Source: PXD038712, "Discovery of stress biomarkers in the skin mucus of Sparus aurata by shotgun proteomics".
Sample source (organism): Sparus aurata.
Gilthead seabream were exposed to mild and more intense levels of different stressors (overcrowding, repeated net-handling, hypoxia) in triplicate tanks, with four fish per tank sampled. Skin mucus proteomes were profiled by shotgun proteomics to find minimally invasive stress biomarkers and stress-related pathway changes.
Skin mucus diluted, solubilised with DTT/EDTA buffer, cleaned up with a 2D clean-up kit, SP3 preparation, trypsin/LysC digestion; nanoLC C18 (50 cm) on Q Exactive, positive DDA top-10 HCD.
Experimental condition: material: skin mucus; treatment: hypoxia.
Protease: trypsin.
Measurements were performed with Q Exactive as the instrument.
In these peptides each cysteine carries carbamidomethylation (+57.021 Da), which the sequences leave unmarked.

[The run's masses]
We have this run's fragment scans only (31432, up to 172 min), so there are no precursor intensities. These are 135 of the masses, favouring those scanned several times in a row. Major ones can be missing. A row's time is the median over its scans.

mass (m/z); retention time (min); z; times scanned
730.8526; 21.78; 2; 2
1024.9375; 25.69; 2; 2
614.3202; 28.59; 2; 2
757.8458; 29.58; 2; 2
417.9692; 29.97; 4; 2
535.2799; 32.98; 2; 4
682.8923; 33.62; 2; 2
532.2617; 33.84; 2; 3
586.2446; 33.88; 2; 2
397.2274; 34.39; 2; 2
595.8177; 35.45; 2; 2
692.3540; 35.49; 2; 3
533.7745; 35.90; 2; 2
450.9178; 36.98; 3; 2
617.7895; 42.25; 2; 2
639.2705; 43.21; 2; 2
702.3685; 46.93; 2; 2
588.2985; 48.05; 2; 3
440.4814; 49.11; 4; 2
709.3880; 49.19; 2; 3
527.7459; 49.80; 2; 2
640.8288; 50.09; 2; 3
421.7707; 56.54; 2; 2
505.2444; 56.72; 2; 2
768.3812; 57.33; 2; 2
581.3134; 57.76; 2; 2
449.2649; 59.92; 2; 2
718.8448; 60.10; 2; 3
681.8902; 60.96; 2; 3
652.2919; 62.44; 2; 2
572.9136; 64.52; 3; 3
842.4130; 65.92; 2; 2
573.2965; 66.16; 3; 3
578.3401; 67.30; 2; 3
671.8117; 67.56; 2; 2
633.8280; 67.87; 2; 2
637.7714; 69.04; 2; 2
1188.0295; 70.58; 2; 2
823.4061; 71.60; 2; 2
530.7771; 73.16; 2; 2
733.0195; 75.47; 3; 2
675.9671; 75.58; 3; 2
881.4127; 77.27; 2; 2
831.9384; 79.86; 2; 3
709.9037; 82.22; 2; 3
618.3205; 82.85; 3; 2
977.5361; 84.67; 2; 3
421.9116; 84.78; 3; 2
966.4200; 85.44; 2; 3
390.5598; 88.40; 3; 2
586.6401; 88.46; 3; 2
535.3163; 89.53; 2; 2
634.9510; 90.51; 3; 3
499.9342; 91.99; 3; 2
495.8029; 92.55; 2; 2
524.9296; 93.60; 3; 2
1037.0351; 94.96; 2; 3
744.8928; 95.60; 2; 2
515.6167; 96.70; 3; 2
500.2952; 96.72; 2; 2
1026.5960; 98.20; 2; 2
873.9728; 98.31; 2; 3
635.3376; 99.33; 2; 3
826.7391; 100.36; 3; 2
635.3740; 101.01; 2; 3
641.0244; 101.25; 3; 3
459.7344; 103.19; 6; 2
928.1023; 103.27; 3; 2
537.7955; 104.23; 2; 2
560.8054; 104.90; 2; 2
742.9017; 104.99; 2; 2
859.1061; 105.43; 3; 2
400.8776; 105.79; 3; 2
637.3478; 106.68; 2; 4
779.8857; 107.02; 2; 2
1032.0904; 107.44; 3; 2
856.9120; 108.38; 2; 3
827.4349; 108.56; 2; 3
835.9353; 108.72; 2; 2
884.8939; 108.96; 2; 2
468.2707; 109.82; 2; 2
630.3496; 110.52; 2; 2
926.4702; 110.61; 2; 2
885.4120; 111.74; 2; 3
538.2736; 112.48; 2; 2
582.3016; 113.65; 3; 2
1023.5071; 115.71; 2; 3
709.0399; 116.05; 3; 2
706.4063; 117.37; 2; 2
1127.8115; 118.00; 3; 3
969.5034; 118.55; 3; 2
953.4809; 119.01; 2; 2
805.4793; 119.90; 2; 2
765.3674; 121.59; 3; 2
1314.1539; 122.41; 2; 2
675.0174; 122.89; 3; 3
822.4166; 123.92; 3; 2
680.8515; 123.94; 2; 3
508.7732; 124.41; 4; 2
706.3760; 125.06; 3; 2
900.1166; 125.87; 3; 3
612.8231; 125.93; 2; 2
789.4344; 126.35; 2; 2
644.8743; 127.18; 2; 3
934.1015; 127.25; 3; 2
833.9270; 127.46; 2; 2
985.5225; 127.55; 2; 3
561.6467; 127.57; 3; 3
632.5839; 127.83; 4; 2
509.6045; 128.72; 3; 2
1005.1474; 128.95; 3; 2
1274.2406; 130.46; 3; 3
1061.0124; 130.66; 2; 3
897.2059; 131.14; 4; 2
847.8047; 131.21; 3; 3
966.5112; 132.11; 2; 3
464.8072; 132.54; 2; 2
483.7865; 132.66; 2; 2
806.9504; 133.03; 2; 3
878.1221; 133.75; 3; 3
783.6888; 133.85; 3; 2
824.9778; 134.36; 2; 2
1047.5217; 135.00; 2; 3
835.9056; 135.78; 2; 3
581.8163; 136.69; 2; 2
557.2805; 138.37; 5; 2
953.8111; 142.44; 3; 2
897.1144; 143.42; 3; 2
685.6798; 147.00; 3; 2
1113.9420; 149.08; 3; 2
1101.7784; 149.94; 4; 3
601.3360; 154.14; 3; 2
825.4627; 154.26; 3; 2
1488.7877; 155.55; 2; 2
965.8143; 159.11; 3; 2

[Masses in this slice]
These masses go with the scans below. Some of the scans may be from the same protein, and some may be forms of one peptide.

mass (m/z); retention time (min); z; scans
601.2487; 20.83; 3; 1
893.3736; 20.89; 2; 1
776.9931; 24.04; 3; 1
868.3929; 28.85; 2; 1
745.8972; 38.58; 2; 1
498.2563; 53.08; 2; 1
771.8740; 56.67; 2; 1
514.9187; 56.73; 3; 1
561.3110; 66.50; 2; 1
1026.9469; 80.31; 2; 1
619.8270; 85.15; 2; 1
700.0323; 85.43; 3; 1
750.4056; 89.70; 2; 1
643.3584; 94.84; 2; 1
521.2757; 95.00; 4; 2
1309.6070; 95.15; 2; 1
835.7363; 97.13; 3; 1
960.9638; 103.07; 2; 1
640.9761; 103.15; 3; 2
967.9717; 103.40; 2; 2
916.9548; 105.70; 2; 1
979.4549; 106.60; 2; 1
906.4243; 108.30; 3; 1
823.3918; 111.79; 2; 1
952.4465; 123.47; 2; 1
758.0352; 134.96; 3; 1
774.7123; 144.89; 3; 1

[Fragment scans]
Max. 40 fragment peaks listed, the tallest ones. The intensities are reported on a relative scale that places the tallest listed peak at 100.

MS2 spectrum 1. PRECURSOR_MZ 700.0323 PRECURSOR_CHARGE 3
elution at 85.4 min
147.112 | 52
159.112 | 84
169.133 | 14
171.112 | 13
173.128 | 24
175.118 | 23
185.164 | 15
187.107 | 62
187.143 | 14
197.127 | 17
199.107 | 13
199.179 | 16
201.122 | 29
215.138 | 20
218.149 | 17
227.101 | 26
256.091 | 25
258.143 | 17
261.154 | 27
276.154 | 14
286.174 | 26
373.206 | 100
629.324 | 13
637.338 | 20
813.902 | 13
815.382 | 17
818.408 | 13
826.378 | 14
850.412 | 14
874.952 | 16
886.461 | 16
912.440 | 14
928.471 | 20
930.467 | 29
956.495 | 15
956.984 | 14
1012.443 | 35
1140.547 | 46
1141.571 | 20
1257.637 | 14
Call: SVVLM(+15.99)SHLGRPDGNFVPEK, 0.90
Explained peaks: 147.112 is y1; 276.154 is y2; 373.206 is y3; 850.412 is y15^2; 187.107 is b2; 286.174 is b3; 813.902 is b15^2; 258.143 is y2-18; 818.408 is y15-64^2; 159.112 is a2; 169.133 is VP-28 internal; 171.112 is LG internal; 197.127 is VP internal; 199.107 is PE-28 internal; 227.101 is PE internal

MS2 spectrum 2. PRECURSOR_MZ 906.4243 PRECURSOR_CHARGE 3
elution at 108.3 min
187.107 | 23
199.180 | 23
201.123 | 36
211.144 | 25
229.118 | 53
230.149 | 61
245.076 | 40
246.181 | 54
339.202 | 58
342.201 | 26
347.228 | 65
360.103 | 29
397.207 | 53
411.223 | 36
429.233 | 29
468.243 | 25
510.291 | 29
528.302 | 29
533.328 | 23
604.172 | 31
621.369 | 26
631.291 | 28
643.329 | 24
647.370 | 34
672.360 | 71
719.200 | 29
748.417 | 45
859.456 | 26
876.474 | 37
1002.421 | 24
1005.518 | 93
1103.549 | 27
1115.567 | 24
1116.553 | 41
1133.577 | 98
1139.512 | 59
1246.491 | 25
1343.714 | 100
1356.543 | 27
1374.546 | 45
Call: LDLSVDDEDEDQPLQEQTNSVTKV, 0.99
Explained peaks: 246.181 is y2; 347.228 is y3; 533.328 is y5; 647.370 is y6; 748.417 is y7; 876.474 is y8; 1005.518 is y9; 1133.577 is y10; 1343.714 is y12; 672.360 is y12^2; 229.118 is b2; 342.201 is b3; 429.233 is b4; 528.302 is b5; 643.329 is b6; 1002.421 is b9; 1246.491 is b11; 1374.546 is b12; 859.456 is y8-17; 1115.567 is y10-18; 1116.553 is y10-17; 411.223 is b4-18; 510.291 is b5-18; 1356.543 is b12-18; 201.123 is a2; 187.107 is SV internal; 211.144 is PL internal; 230.149 is TK internal; 245.076 is DE internal; 339.202 is QPL internal; 360.103 is DDE internal; 468.243 is PLQE internal

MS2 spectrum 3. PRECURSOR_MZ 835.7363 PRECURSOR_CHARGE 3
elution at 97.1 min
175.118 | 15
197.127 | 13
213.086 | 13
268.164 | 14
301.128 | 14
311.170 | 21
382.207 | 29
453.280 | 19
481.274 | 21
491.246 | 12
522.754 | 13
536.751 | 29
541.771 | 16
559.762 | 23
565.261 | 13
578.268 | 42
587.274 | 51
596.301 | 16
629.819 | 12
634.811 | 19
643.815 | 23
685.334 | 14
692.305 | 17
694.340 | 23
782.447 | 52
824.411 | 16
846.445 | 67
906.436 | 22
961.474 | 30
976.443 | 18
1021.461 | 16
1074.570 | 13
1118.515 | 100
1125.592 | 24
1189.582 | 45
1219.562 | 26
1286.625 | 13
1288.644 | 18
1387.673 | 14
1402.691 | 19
Call: HYNRVELCTLTPDTIEDDSVK, 0.90
Explained peaks: 692.305 is y6; 906.436 is y8; 1021.461 is y9; 1118.515 is y10; 559.762 is y10^2; 1219.562 is y11; 301.128 is b2; 536.751 is b8^2; 587.274 is b9^2; 1286.625 is b10; 643.815 is b10^2; 1387.673 is b11; 694.340 is b11^2; 578.268 is b9-18^2; 634.811 is b10-18^2; 685.334 is b11-18^2; 213.086 is PD internal

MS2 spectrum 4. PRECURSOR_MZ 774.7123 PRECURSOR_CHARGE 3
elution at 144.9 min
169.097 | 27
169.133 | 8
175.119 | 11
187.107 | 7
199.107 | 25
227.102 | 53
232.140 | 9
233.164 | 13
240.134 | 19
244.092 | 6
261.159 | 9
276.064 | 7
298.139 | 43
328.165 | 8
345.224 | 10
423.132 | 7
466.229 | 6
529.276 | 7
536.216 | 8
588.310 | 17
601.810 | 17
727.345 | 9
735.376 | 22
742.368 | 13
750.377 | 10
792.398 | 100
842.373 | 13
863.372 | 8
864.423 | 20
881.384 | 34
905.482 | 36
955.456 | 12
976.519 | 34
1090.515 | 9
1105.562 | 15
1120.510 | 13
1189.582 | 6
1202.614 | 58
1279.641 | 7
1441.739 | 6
Call: LFCDPTFPAAPEALGFNELGR, 0.99
Explained peaks: 175.119 is y1; 232.140 is y2; 345.224 is y3; 588.310 is y5; 735.376 is y6; 792.398 is y7; 905.482 is y8; 976.519 is y9; 1105.562 is y10; 1202.614 is y11; 601.810 is y11^2; 1441.739 is y14; 261.159 is b2; 536.216 is b4; 881.384 is b7; 1120.510 is b10; 863.372 is b7-18; 233.164 is a2; 169.097 is PA internal; 199.107 is PT internal; 227.102 is PE internal; 240.134 is PAA internal; 244.092 is NE internal; 276.064 is CD internal; 298.139 is APE internal; 423.132 is FCD internal; 466.229 is PAAPE internal

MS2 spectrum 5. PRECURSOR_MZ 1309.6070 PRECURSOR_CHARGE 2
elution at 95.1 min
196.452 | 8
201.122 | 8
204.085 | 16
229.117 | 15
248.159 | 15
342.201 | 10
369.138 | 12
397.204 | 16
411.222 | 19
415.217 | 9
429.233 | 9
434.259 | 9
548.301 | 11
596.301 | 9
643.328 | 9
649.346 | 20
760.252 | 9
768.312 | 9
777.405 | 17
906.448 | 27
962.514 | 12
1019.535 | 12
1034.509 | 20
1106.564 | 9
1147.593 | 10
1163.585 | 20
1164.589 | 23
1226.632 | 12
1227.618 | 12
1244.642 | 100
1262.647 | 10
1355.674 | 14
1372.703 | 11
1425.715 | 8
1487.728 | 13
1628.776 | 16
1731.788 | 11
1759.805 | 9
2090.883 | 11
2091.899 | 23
Compared with scan 2, the neutral mass is about 99.05 Da lighter. Recurring here: scan 2's b2, b3, b4 and b6. Moved by the same mass: scan 2's y8 to 777.405 (y7 here), y9 to 906.448 (y8 here), y10 to 1034.509 (y9 here), y12 to 1244.642 (y11 here).
Call: LDLSVDDEDEDQPLQEQTNSVTK, 0.99
Explained peaks: 248.159 is y2; 434.259 is y4; 548.301 is y5; 649.346 is y6; 777.405 is y7; 906.448 is y8; 1034.509 is y9; 1147.593 is y10; 1244.642 is y11; 1372.703 is y12; 1487.728 is y13; 1731.788 is y15; 2090.883 is y18; 229.117 is b2; 342.201 is b3; 429.233 is b4; 643.328 is b6; 1226.632 is y11-18; 1227.618 is y11-17; 1355.674 is y12-17; 411.222 is b4-18; 201.122 is a2; 415.217 is DLSV internal; 596.301 is PLQEQ internal; 2091.899 is y18 isotope

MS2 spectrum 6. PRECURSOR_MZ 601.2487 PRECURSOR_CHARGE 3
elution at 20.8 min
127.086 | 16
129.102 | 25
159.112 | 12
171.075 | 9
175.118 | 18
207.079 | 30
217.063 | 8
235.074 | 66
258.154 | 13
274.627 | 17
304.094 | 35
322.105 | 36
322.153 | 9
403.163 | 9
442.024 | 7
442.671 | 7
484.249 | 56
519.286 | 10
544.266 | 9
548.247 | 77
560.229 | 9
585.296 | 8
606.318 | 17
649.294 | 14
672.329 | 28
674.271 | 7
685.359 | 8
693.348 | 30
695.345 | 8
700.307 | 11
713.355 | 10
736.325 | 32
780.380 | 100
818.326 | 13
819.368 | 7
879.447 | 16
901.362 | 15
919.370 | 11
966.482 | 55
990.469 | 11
Call: KNDSDNSGTM(+15.99)STPEM(+15.99)R, 0.99
Explained peaks: 175.118 is y1; 322.153 is y2; 548.247 is y4; 274.627 is y4^2; 649.294 is y5; 736.325 is y6; 560.229 is b5; 674.271 is b6; 818.326 is b8; 919.370 is b9; 258.154 is y2-64; 484.249 is y4-64; 585.296 is y5-64; 672.329 is y6-64; 171.075 is b3-17^2; 901.362 is b9-18

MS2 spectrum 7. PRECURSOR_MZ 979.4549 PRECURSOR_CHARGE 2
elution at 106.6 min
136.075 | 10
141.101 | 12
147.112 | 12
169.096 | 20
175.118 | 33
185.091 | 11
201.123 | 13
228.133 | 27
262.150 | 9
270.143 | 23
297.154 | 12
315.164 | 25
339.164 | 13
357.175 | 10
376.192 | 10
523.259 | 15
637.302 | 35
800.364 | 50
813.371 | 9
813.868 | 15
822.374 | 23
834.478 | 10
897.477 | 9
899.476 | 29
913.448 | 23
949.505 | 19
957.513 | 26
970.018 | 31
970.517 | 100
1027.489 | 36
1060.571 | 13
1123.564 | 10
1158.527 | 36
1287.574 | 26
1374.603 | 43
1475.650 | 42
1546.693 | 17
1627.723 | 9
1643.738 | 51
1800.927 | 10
Call: GGLSPATSEMNLYNFNSR, 0.99
Explained peaks: 175.118 is y1; 262.150 is y2; 376.192 is y3; 523.259 is y4; 637.302 is y5; 913.448 is y7; 1027.489 is y8; 1287.574 is y10; 1374.603 is y11; 1475.650 is y12; 1546.693 is y13; 1643.738 is y14; 822.374 is y14^2; 228.133 is b3; 315.164 is b4; 813.371 is y14-18^2; 813.868 is y14-17^2; 297.154 is b4-18; 141.101 is PA-28 internal; 169.096 is PA internal; 185.091 is SP internal; 201.123 is LS internal; 270.143 is PAT internal; 357.175 is SPAT internal; 136.075 is immonium Y
Probably mixed in: RPTELVSNPEFILGGATR, 2+, precursor 979.03. Ions: 834.478 is y8; 897.477 is b8; 1060.571 is y10; 1123.564 is b10

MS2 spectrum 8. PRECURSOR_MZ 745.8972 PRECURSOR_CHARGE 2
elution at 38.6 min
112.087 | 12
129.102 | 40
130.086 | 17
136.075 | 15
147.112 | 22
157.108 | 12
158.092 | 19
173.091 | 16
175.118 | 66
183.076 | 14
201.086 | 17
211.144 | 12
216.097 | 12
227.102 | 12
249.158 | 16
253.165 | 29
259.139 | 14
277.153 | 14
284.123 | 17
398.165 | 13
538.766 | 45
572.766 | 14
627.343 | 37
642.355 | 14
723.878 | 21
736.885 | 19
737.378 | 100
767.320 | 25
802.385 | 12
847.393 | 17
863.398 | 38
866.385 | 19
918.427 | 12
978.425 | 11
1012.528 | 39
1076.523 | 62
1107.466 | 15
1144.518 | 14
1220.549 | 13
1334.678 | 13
Call: RALAAGFGTNANATR, 0.60
Explained peaks: 175.118 is y1; 1334.678 is y14; 157.108 is y1-18; 158.092 is y1-17; 259.139 is y2-17; 1012.528 is b11-18; 736.885 is parent-18^2; 737.378 is parent-17^2; 112.087 is immonium R-17

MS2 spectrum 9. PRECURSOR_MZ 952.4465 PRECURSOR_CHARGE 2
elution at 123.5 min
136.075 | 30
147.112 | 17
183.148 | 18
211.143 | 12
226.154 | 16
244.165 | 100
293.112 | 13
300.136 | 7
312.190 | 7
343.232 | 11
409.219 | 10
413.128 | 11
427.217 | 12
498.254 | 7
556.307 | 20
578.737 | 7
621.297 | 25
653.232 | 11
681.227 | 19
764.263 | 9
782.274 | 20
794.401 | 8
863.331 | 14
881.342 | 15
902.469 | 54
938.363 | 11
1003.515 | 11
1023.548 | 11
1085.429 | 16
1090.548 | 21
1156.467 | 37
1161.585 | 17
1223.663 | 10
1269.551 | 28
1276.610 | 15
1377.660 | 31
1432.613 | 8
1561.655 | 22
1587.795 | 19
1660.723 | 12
Call: (-17.03)-QGEDMHTVGFAIYEVPK, 0.99
Explained peaks: 147.112 is y1; 244.165 is y2; 343.232 is y3; 1023.548 is y9; 1223.663 is y11; 413.128 is b4; 681.227 is b6; 782.274 is b7; 881.342 is b8; 938.363 is b9; 1085.429 is b10; 1156.467 is b11; 578.737 is b11^2; 1269.551 is b12; 1432.613 is b13; 1561.655 is b14; 1660.723 is b15; 226.154 is y2-18; 764.263 is b7-18; 863.331 is b8-18; 653.232 is a6; 293.112 is YE internal; 136.075 is immonium Y

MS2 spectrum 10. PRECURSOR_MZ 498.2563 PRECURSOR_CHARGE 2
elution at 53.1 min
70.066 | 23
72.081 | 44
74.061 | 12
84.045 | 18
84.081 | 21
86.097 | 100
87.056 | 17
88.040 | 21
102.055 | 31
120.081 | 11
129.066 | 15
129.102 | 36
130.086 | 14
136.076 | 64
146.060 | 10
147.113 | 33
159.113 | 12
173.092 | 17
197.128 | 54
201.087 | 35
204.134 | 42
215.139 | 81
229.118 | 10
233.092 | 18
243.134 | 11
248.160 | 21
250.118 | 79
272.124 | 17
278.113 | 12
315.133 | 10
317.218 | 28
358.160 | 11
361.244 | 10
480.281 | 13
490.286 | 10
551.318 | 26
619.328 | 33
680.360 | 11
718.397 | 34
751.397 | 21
Call: NYVEELTK, 0.99
Explained peaks: 147.113 is y1; 248.160 is y2; 361.244 is y3; 490.286 is y4; 619.328 is y5; 718.397 is y6; 278.113 is b2; 129.102 is y1-18; 130.086 is y1-17; 87.056 is a1; 250.118 is a2; 197.128 is LT-18 internal; 215.139 is LT internal; 229.118 is VE internal; 358.160 is VEE internal; 72.081 is immonium V; 74.061 is immonium T; 84.045 is immonium E-18; 84.081 is immonium K-17; 86.097 is immonium L/I; 102.055 is immonium E; 136.076 is immonium Y
Probably mixed in: EIAEAYLGK, 2+, precursor 497.27. Ions: 204.134 is y2; 243.134 is b2; 317.218 is y3; 480.281 is y4; 551.318 is y5; 680.360 is y6; 751.397 is y7

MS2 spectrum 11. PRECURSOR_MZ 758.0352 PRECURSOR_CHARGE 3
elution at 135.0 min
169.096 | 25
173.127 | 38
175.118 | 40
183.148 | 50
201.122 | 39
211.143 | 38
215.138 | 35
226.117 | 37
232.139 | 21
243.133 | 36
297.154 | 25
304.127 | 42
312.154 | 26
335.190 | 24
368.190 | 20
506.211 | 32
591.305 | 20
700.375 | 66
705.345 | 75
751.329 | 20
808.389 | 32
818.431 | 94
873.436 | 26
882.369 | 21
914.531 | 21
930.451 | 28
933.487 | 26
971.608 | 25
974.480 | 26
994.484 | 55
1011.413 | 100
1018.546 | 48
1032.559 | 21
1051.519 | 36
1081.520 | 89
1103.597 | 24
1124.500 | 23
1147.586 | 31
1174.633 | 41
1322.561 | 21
Call: unassigned

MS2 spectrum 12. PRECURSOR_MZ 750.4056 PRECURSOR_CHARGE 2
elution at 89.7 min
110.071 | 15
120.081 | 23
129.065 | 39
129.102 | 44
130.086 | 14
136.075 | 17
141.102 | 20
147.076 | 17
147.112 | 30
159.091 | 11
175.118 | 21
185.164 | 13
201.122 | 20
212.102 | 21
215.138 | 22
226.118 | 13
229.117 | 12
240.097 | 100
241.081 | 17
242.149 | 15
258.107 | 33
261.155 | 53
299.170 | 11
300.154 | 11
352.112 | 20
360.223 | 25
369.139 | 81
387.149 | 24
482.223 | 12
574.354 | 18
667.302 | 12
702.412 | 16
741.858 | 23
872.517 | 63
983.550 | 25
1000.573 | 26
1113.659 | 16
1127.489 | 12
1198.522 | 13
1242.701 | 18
Call: EQELQGLQTLVNK, 0.99
Explained peaks: 147.112 is y1; 261.155 is y2; 360.223 is y3; 574.354 is y5; 702.412 is y6; 872.517 is y8; 1000.573 is y9; 1113.659 is y10; 1242.701 is y11; 258.107 is b2; 387.149 is b3; 129.102 is y1-18; 130.086 is y1-17; 983.550 is y9-17; 240.097 is b2-18; 241.081 is b2-17; 369.139 is b3-18; 482.223 is b4-18; 667.302 is b6-18; 215.138 is TL internal; 242.149 is LQ internal; 299.170 is LQG internal

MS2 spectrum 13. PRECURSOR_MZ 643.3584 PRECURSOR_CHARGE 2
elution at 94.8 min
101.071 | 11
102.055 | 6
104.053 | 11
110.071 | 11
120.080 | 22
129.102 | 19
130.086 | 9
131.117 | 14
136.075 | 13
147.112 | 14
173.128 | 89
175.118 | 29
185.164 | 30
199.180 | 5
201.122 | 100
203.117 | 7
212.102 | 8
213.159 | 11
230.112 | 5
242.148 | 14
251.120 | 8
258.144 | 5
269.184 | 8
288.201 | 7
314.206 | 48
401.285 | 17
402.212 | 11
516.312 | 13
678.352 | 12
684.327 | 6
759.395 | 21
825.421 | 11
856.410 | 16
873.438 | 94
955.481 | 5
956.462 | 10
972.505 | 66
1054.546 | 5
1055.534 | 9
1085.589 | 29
Call: SLLVNNEDLLR, 0.99
Explained peaks: 175.118 is y1; 288.201 is y2; 401.285 is y3; 516.312 is y4; 759.395 is y6; 873.438 is y7; 972.505 is y8; 1085.589 is y9; 201.122 is b2; 314.206 is b3; 856.410 is y7-17; 955.481 is y8-17; 173.128 is a2; 185.164 is LV-28 internal; 213.159 is LV internal; 102.055 is immonium E

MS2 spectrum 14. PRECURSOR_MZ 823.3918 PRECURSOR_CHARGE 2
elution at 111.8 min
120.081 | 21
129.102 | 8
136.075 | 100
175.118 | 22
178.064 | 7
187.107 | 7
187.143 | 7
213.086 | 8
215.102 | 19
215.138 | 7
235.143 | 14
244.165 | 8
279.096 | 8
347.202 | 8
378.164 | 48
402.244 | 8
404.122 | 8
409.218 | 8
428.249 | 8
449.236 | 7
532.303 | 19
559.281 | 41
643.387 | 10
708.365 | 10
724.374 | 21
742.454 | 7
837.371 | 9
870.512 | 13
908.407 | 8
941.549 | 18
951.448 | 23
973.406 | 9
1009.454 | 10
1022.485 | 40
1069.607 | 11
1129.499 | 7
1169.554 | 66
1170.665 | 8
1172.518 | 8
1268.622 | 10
Call: VDYVFAENGLEAYR, 0.90
Explained peaks: 175.118 is y1; 409.218 is y3; 708.365 is y6; 951.448 is y8; 1022.485 is y9; 1169.554 is y10; 1268.622 is y11; 215.102 is b2; 378.164 is b3; 187.107 is a2; 279.096 is DY internal; 120.081 is immonium F; 136.075 is immonium Y
Probably mixed in: QEDLAVDSDVVQYTAYDPDTAR, 3+, precursor 824.38. Ions: 347.202 is y3; 559.281 is y5; 837.371 is y7; 908.407 is y8; 973.406 is b9; 1009.454 is y9; 1172.518 is y10

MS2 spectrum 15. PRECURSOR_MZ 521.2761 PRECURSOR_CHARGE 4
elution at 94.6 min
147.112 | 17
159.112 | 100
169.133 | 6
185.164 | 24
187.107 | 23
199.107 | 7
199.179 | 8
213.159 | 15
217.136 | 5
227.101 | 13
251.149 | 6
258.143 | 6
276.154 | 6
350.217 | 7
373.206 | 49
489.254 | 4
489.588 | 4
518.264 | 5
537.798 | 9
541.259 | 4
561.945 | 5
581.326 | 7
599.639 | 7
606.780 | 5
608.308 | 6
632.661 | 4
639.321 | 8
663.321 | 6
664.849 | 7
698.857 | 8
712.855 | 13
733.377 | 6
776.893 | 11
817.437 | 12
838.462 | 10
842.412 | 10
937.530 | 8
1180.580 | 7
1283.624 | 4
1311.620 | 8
Against scan 1, the neutral mass is about 16.00 Da lighter. Recurring here: that scan's b2, y1, y2 and y3. Shifted by that mass, divided by the ion's charge: that scan's y15^2 to 842.412.
Call: SVVLMSHLGRPDGNFVPEK, 0.99
Explained peaks: 147.112 is y1; 276.154 is y2; 373.206 is y3; 733.377 is y6; 608.308 is y11^2; 664.849 is y12^2; 489.254 is y13^3; 776.893 is y14^2; 518.264 is y14^3; 842.412 is y15^2; 561.945 is y15^3; 599.639 is y16^3; 632.661 is y17^3; 187.107 is b2; 258.143 is y2-18; 159.112 is a2; 185.164 is VL-28 internal; 199.107 is PE-28 internal; 213.159 is VL internal; 227.101 is PE internal; 251.149 is HL internal; 489.588 is y13^3 isotope

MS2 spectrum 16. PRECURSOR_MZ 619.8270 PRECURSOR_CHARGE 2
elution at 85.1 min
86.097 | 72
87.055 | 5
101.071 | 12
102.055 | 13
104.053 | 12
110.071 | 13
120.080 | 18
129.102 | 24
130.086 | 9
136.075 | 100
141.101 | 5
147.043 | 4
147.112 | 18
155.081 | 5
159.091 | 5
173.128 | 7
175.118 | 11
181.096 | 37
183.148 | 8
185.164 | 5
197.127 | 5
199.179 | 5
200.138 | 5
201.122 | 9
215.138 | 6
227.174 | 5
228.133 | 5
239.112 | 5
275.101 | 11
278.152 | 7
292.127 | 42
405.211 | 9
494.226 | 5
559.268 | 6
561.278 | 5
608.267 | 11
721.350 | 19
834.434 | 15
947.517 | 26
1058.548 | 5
Call: YQLLLNSEMK, 0.99
Explained peaks: 147.112 is y1; 278.152 is y2; 494.226 is y4; 608.267 is y5; 721.350 is y6; 834.434 is y7; 947.517 is y8; 292.127 is b2; 405.211 is b3; 129.102 is y1-18; 130.086 is y1-17; 1058.548 is y9-17; 275.101 is b2-17; 199.179 is LL-28 internal; 200.138 is LN-28 internal; 227.174 is LL internal; 228.133 is LN internal; 86.097 is immonium L/I; 87.055 is immonium N; 101.071 is immonium Q; 102.055 is immonium E; 104.053 is immonium M; 136.075 is immonium Y

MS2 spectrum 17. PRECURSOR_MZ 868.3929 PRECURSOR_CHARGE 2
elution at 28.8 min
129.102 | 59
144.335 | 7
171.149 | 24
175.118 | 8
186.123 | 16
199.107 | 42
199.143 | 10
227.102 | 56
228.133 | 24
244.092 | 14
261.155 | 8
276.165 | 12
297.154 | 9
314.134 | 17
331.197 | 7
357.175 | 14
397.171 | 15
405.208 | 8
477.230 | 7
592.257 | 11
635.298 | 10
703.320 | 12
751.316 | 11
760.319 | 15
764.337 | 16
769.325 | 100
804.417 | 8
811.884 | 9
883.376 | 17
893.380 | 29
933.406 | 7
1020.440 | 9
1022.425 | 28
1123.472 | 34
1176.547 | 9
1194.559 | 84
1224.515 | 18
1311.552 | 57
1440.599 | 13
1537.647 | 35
Call: VVPESTTEEETEETR, 0.99
Explained peaks: 175.118 is y1; 276.165 is y2; 405.208 is y3; 635.298 is y5; 764.337 is y6; 893.380 is y7; 1022.425 is y8; 1123.472 is y9; 1224.515 is y10; 1311.552 is y11; 1440.599 is y12; 1537.647 is y13; 769.325 is y13^2; 199.143 is b2; 760.319 is y13-18^2; 171.149 is a2; 199.107 is PE-28 internal; 227.102 is PE internal; 314.134 is PES internal
Probably mixed in: INEGKPTLYQDDTNK, 2+, precursor 868.43. Ions: 228.133 is b2; 261.155 is y2; 357.175 is b3; 477.230 is y4; 592.257 is y5; 883.376 is y7; 1194.559 is y10

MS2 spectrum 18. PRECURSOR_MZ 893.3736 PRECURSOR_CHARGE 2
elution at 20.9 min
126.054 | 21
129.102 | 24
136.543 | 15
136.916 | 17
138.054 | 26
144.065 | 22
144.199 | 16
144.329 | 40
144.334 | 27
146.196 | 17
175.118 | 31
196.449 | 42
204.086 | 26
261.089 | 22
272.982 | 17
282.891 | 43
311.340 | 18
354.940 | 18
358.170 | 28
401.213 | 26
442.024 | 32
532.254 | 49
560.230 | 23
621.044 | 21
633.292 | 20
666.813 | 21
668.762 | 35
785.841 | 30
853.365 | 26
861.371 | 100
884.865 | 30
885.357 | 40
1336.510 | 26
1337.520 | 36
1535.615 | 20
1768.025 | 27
Compared with scan 6, this peptide measures about 15.99 Da lighter. Recurring here: that scan's b5 and y1. Shifted by that mass: scan 6's y4 to 532.254, y5 to 633.292.
Call: KNDSDNSGTM(+15.99)STPEMR, 0.90
Explained peaks: 175.118 is y1; 532.254 is y4; 633.292 is y5; 358.170 is b3; 560.230 is b5; 861.371 is parent-64^2; 884.865 is parent-17^2

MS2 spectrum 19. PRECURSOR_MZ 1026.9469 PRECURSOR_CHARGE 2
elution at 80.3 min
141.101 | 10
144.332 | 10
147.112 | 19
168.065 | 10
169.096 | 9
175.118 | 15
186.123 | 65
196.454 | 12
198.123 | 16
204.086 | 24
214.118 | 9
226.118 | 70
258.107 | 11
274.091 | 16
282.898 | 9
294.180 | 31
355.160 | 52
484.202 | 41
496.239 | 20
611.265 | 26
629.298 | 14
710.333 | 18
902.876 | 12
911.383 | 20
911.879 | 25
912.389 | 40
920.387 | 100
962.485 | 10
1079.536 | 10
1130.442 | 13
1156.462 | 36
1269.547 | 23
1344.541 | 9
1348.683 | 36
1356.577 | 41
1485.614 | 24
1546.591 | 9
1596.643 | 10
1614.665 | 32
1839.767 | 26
Call: NVPQEESLEDSDVDSDFK, 0.99
Explained peaks: 147.112 is y1; 294.180 is y2; 496.239 is y4; 611.265 is y5; 710.333 is y6; 912.389 is y8; 1156.462 is y10; 1269.547 is y11; 1356.577 is y12; 1485.614 is y13; 1614.665 is y14; 1839.767 is y16; 920.387 is y16^2; 214.118 is b2; 1596.643 is y14-18; 911.383 is y16-18^2; 911.879 is y16-17^2; 186.123 is a2; 198.123 is PQ-28 internal; 226.118 is PQ internal; 258.107 is QE internal; 355.160 is PQE internal; 484.202 is PQEE internal

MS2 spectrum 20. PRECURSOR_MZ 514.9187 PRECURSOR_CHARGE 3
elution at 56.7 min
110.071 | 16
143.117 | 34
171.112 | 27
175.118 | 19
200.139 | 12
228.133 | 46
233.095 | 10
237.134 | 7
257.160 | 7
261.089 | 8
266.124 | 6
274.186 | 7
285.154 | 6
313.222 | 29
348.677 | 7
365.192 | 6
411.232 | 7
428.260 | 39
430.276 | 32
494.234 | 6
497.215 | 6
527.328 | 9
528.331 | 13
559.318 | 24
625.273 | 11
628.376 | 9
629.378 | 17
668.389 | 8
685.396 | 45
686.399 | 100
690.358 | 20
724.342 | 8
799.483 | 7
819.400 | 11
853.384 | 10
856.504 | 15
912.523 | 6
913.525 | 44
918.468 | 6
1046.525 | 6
Call: MEVHQVEMEGVVR, 0.99
Explained peaks: 175.118 is y1; 274.186 is y2; 430.276 is y4; 559.318 is y5; 690.358 is y6; 819.400 is y7; 918.468 is y8; 1046.525 is y9; 261.089 is b2; 497.215 is b4; 625.273 is b5; 724.342 is b6; 853.384 is b7; 257.160 is y2-17; 233.095 is a2; 365.192 is VHQ internal; 494.234 is EVHQ internal; 110.071 is immonium H

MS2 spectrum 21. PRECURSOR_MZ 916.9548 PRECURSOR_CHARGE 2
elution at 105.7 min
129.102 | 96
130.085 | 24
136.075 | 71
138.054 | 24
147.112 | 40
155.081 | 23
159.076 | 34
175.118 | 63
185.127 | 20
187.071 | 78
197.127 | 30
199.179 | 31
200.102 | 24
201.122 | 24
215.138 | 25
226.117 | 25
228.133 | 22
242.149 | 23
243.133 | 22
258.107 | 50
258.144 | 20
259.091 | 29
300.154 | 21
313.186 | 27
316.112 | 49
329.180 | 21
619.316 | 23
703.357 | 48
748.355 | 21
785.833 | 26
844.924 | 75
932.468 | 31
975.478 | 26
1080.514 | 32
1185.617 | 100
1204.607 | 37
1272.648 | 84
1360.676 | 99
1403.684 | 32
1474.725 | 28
Call: unidentified

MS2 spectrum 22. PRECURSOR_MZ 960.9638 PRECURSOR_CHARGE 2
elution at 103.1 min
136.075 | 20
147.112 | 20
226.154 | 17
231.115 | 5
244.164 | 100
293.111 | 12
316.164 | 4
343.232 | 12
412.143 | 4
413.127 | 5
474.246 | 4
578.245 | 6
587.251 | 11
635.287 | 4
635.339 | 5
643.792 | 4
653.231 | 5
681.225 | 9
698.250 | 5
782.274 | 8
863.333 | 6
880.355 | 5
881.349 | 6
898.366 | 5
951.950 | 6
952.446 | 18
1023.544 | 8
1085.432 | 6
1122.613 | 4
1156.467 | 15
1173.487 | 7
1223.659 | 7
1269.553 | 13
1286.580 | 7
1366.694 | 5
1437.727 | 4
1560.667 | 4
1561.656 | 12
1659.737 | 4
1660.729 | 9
Against scan 9, the neutral mass is about 17.03 Da heavier. The peaks in common include scan 9's y1, y2, y3, y9 and y11. Moved by the same mass, divided by the ion's charge: that scan's b6 to 698.250, b8 to 898.366, b11 to 1173.487, b11^2 to 587.251, b12 to 1286.580.
Call: QGEDMHTVGFAIYEVPK, 0.99
Explained peaks: 147.112 is y1; 244.164 is y2; 343.232 is y3; 635.339 is y5; 1023.544 is y9; 1122.613 is y10; 1223.659 is y11; 698.250 is b6; 898.366 is b8; 1173.487 is b11; 587.251 is b11^2; 1286.580 is b12; 643.792 is b12^2; 226.154 is y2-18; 412.143 is b4-18; 413.127 is b4-17; 681.225 is b6-17; 782.274 is b7-17; 880.355 is b8-18; 881.349 is b8-17; 1085.432 is b10-17; 1156.467 is b11-17; 578.245 is b11-18^2; 1269.553 is b12-17; 1560.667 is b14-18; 1561.656 is b14-17; 1659.737 is b15-18; 1660.729 is b15-17; 951.950 is parent-18^2; 952.446 is parent-17^2; 293.111 is YE internal; 136.075 is immonium Y

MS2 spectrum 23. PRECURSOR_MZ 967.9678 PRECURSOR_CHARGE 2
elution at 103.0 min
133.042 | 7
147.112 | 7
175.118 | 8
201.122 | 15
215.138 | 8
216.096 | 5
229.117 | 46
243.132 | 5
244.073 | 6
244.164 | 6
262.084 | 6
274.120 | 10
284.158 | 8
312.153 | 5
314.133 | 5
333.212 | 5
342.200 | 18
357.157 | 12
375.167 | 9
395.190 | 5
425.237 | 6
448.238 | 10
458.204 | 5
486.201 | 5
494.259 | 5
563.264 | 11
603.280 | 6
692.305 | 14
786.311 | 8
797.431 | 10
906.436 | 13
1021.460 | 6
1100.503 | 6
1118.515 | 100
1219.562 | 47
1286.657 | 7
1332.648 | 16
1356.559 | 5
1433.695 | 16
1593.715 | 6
Against scan 3, the neutral mass is about 570.27 Da lighter. The peaks in common include scan 3's y6, y8, y9, y10 and y11.
Call: VELCTLTPDTIEDDSVK, 0.99
Explained peaks: 147.112 is y1; 333.212 is y3; 448.238 is y4; 563.264 is y5; 692.305 is y6; 906.436 is y8; 1021.460 is y9; 1118.515 is y10; 1219.562 is y11; 1332.648 is y12; 1433.695 is y13; 1593.715 is y14; 229.117 is b2; 342.200 is b3; 603.280 is b5; 1100.503 is y10-18; 201.122 is a2; 215.138 is TL internal; 243.132 is EL internal; 244.073 is CT-18 internal; 262.084 is CT internal; 274.120 is LC internal; 314.133 is TPD internal; 357.157 is LCT-18 internal; 375.167 is LCT internal; 133.042 is immonium C(cam)

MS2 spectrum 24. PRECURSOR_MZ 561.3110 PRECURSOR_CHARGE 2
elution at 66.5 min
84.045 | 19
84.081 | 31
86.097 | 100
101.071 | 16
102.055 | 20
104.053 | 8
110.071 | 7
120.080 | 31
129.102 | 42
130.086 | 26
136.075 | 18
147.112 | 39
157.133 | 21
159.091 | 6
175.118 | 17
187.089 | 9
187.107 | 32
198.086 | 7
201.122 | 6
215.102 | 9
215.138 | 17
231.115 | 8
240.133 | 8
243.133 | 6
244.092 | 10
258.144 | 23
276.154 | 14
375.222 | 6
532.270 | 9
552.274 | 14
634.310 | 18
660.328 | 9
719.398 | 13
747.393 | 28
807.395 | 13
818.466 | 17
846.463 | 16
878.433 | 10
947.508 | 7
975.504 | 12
Call: RFCLGIVEK, 0.99
Explained peaks: 147.112 is y1; 276.154 is y2; 375.222 is y3; 634.310 is b5; 747.393 is b6; 846.463 is b7; 975.504 is b8; 129.102 is y1-18; 130.086 is y1-17; 258.144 is y2-18; 719.398 is a6; 818.466 is a7; 947.508 is a8; 84.045 is immonium E-18; 84.081 is immonium K-17; 86.097 is immonium L/I; 102.055 is immonium E; 120.080 is immonium F

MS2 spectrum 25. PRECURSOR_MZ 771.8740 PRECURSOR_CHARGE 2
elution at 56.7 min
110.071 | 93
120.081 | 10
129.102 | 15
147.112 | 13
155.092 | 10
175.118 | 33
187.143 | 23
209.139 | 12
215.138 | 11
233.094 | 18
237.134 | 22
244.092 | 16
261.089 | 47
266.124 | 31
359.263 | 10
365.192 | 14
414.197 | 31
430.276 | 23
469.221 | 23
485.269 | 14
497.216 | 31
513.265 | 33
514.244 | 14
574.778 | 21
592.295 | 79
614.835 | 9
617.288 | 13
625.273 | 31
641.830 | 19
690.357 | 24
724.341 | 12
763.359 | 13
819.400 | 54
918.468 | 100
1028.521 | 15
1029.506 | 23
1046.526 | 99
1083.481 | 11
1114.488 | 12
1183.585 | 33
Same neutral mass as scan 20, at another charge and at about the same time. Shared peaks include that scan's b5, b6, y1, y4, y6, y7, y8 and y9.
Call: MEVHQVEMEGVVR, 0.99
Explained peaks: 175.118 is y1; 430.276 is y4; 690.357 is y6; 819.400 is y7; 918.468 is y8; 1046.526 is y9; 1183.585 is y10; 592.295 is y10^2; 641.830 is y11^2; 261.089 is b2; 497.216 is b4; 625.273 is b5; 724.341 is b6; 1028.521 is y9-18; 1029.506 is y9-17; 233.094 is a2; 469.221 is a4; 763.359 is parent-17^2; 209.139 is VH-28 internal; 237.134 is VH internal; 266.124 is HQ internal; 365.192 is VHQ internal; 110.071 is immonium H

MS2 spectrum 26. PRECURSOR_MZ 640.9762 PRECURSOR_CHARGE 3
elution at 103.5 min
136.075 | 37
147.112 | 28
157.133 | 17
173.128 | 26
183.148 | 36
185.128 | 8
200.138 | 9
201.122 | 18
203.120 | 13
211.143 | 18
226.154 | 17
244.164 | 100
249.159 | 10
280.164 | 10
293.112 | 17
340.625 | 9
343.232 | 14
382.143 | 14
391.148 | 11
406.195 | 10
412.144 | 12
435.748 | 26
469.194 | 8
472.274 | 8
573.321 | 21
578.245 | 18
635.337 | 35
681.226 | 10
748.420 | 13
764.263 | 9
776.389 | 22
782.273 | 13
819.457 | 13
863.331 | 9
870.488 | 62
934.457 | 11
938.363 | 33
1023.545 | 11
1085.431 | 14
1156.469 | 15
The same neutral mass as scan 22, in a different charge state and at about the same time. Recurring here: that scan's y1, y2, y3, y5 and y9.
Call: QGEDMHTVGFAIYEVPK, 0.99
Explained peaks: 147.112 is y1; 244.164 is y2; 343.232 is y3; 472.274 is y4; 635.337 is y5; 748.420 is y6; 819.457 is y7; 1023.545 is y9; 226.154 is y2-18; 412.144 is b4-18; 681.226 is b6-17; 340.625 is b6-18^2; 782.273 is b7-17; 391.148 is b7-18^2; 938.363 is b9-17; 469.194 is b9-18^2; 1085.431 is b10-17; 1156.469 is b11-17; 578.245 is b11-18^2; 157.133 is AI-28 internal; 173.128 is TV-28 internal; 185.128 is AI internal; 201.122 is TV internal; 293.112 is YE internal; 406.195 is IYE internal; 136.075 is immonium Y

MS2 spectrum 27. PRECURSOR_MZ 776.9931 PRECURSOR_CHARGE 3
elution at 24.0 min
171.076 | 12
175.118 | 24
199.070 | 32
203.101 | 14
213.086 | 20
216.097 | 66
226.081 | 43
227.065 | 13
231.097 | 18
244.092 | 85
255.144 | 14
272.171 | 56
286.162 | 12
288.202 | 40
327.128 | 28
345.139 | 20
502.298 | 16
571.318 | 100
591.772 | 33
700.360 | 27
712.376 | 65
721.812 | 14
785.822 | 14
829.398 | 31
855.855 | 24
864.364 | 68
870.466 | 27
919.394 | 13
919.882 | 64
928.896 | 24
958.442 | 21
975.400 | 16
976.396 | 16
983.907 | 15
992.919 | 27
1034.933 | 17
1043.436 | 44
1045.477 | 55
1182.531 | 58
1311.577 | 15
Call: NETEQGNNMEHSEEEPTTPR, 0.99
Explained peaks: 175.118 is y1; 272.171 is y2; 571.318 is y5; 286.162 is y5^2; 700.360 is y6; 829.398 is y7; 958.442 is y8; 1045.477 is y9; 1182.531 is y10; 591.772 is y10^2; 1311.577 is y11; 721.812 is y12^2; 864.364 is y15^2; 992.919 is y17^2; 1043.436 is y18^2; 244.092 is b2; 345.139 is b3; 255.144 is y2-17; 855.855 is y15-17^2; 919.394 is y16-18^2; 919.882 is y16-17^2; 983.907 is y17-18^2; 1034.933 is y18-17^2; 226.081 is b2-18; 227.065 is b2-17; 327.128 is b3-18; 216.097 is a2; 203.101 is TT internal; 213.086 is ET-18 internal; 231.097 is ET internal

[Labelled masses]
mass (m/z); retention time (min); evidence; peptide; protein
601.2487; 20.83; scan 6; KNDSDNSGTM(+15.99)STPEM(+15.99)R; calpain-2 (U5YQL7)
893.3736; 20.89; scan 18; KNDSDNSGTM(+15.99)STPEMR; calpain-2 (U5YQL7)
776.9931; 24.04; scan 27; NETEQGNNMEHSEEEPTTPR; a variant or close relative of Myosin tail domain-containing protein (A0A671VLB5)
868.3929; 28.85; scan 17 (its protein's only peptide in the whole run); VVPESTTEEETEETR; Interleukin enhancer binding factor 3a (A0A671XQJ5) (rests on one peptide)
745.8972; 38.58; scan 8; RALAAGFGTNANATR (uncertain); calpain-2 (U5YQL7), if the peptide is right
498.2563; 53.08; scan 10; NYVEELTK; Myosin tail domain-containing protein (A0A671VLB5)
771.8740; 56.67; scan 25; MEVHQVEMEGVVR; Caveolae associated protein 2b (A0A671YW72)
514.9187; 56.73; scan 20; MEVHQVEMEGVVR; Caveolae associated protein 2b (A0A671YW72)
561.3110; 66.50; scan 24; RFCLGIVEK; PMM2
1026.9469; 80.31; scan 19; NVPQEESLEDSDVDSDFK; KPNA3
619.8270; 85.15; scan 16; YQLLLNSEMK; Myosin tail domain-containing protein (A0A671VLB5)
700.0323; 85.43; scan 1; SVVLM(+15.99)SHLGRPDGNFVPEK; PGK2
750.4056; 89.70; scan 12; EQELQGLQTLVNK; Myosin tail domain-containing protein (A0A671VLB5)
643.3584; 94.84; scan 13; SLLVNNEDLLR; Myosin tail domain-containing protein (A0A671VLB5)
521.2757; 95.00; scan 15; SVVLMSHLGRPDGNFVPEK; PGK2
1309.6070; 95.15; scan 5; LDLSVDDEDEDQPLQEQTNSVTK; Myosin tail domain-containing protein (A0A671VLB5)
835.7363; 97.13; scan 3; HYNRVELCTLTPDTIEDDSVK; calpain-2 (U5YQL7)
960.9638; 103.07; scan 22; QGEDMHTVGFAIYEVPK; calpain-2 (U5YQL7)
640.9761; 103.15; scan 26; QGEDMHTVGFAIYEVPK; calpain-2 (U5YQL7)
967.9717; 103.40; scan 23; VELCTLTPDTIEDDSVK; calpain-2 (U5YQL7)
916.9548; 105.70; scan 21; no label; -
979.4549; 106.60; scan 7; GGLSPATSEMNLYNFNSR; Myosin tail domain-containing protein (A0A671VLB5)
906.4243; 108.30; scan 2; LDLSVDDEDEDQPLQEQTNSVTKV; Myosin tail domain-containing protein (A0A671VLB5)
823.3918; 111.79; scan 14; VDYVFAENGLEAYR; PMM2
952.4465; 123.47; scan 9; (-17.03)-QGEDMHTVGFAIYEVPK; calpain-2 (U5YQL7)
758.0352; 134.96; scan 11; no label; -
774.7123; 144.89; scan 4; LFCDPTFPAAPEALGFNELGR; calpain-2 (U5YQL7)

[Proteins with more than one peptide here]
- Scans 2, 5, 7, 10, 12, 13, 16 and 27: 8 peptides of Myosin tail domain-containing protein (LOC115593208, A0A671VLB5) or of its close relatives.
- Scans 3, 4, 6, 9, 18, 22, 23 and 26: 5 peptides of calpain-2 (U5YQL7). These scans cover residues 45-65, 331-351, 419-435 and 610-625 of its 697 residues. Scan 8 may belong here too.
- Scans 14 and 24: 2 peptides of Phosphomannomutase (PMM2, A0A671UVY5). These scans cover residues 67-80 and 193-201 of its 250 residues.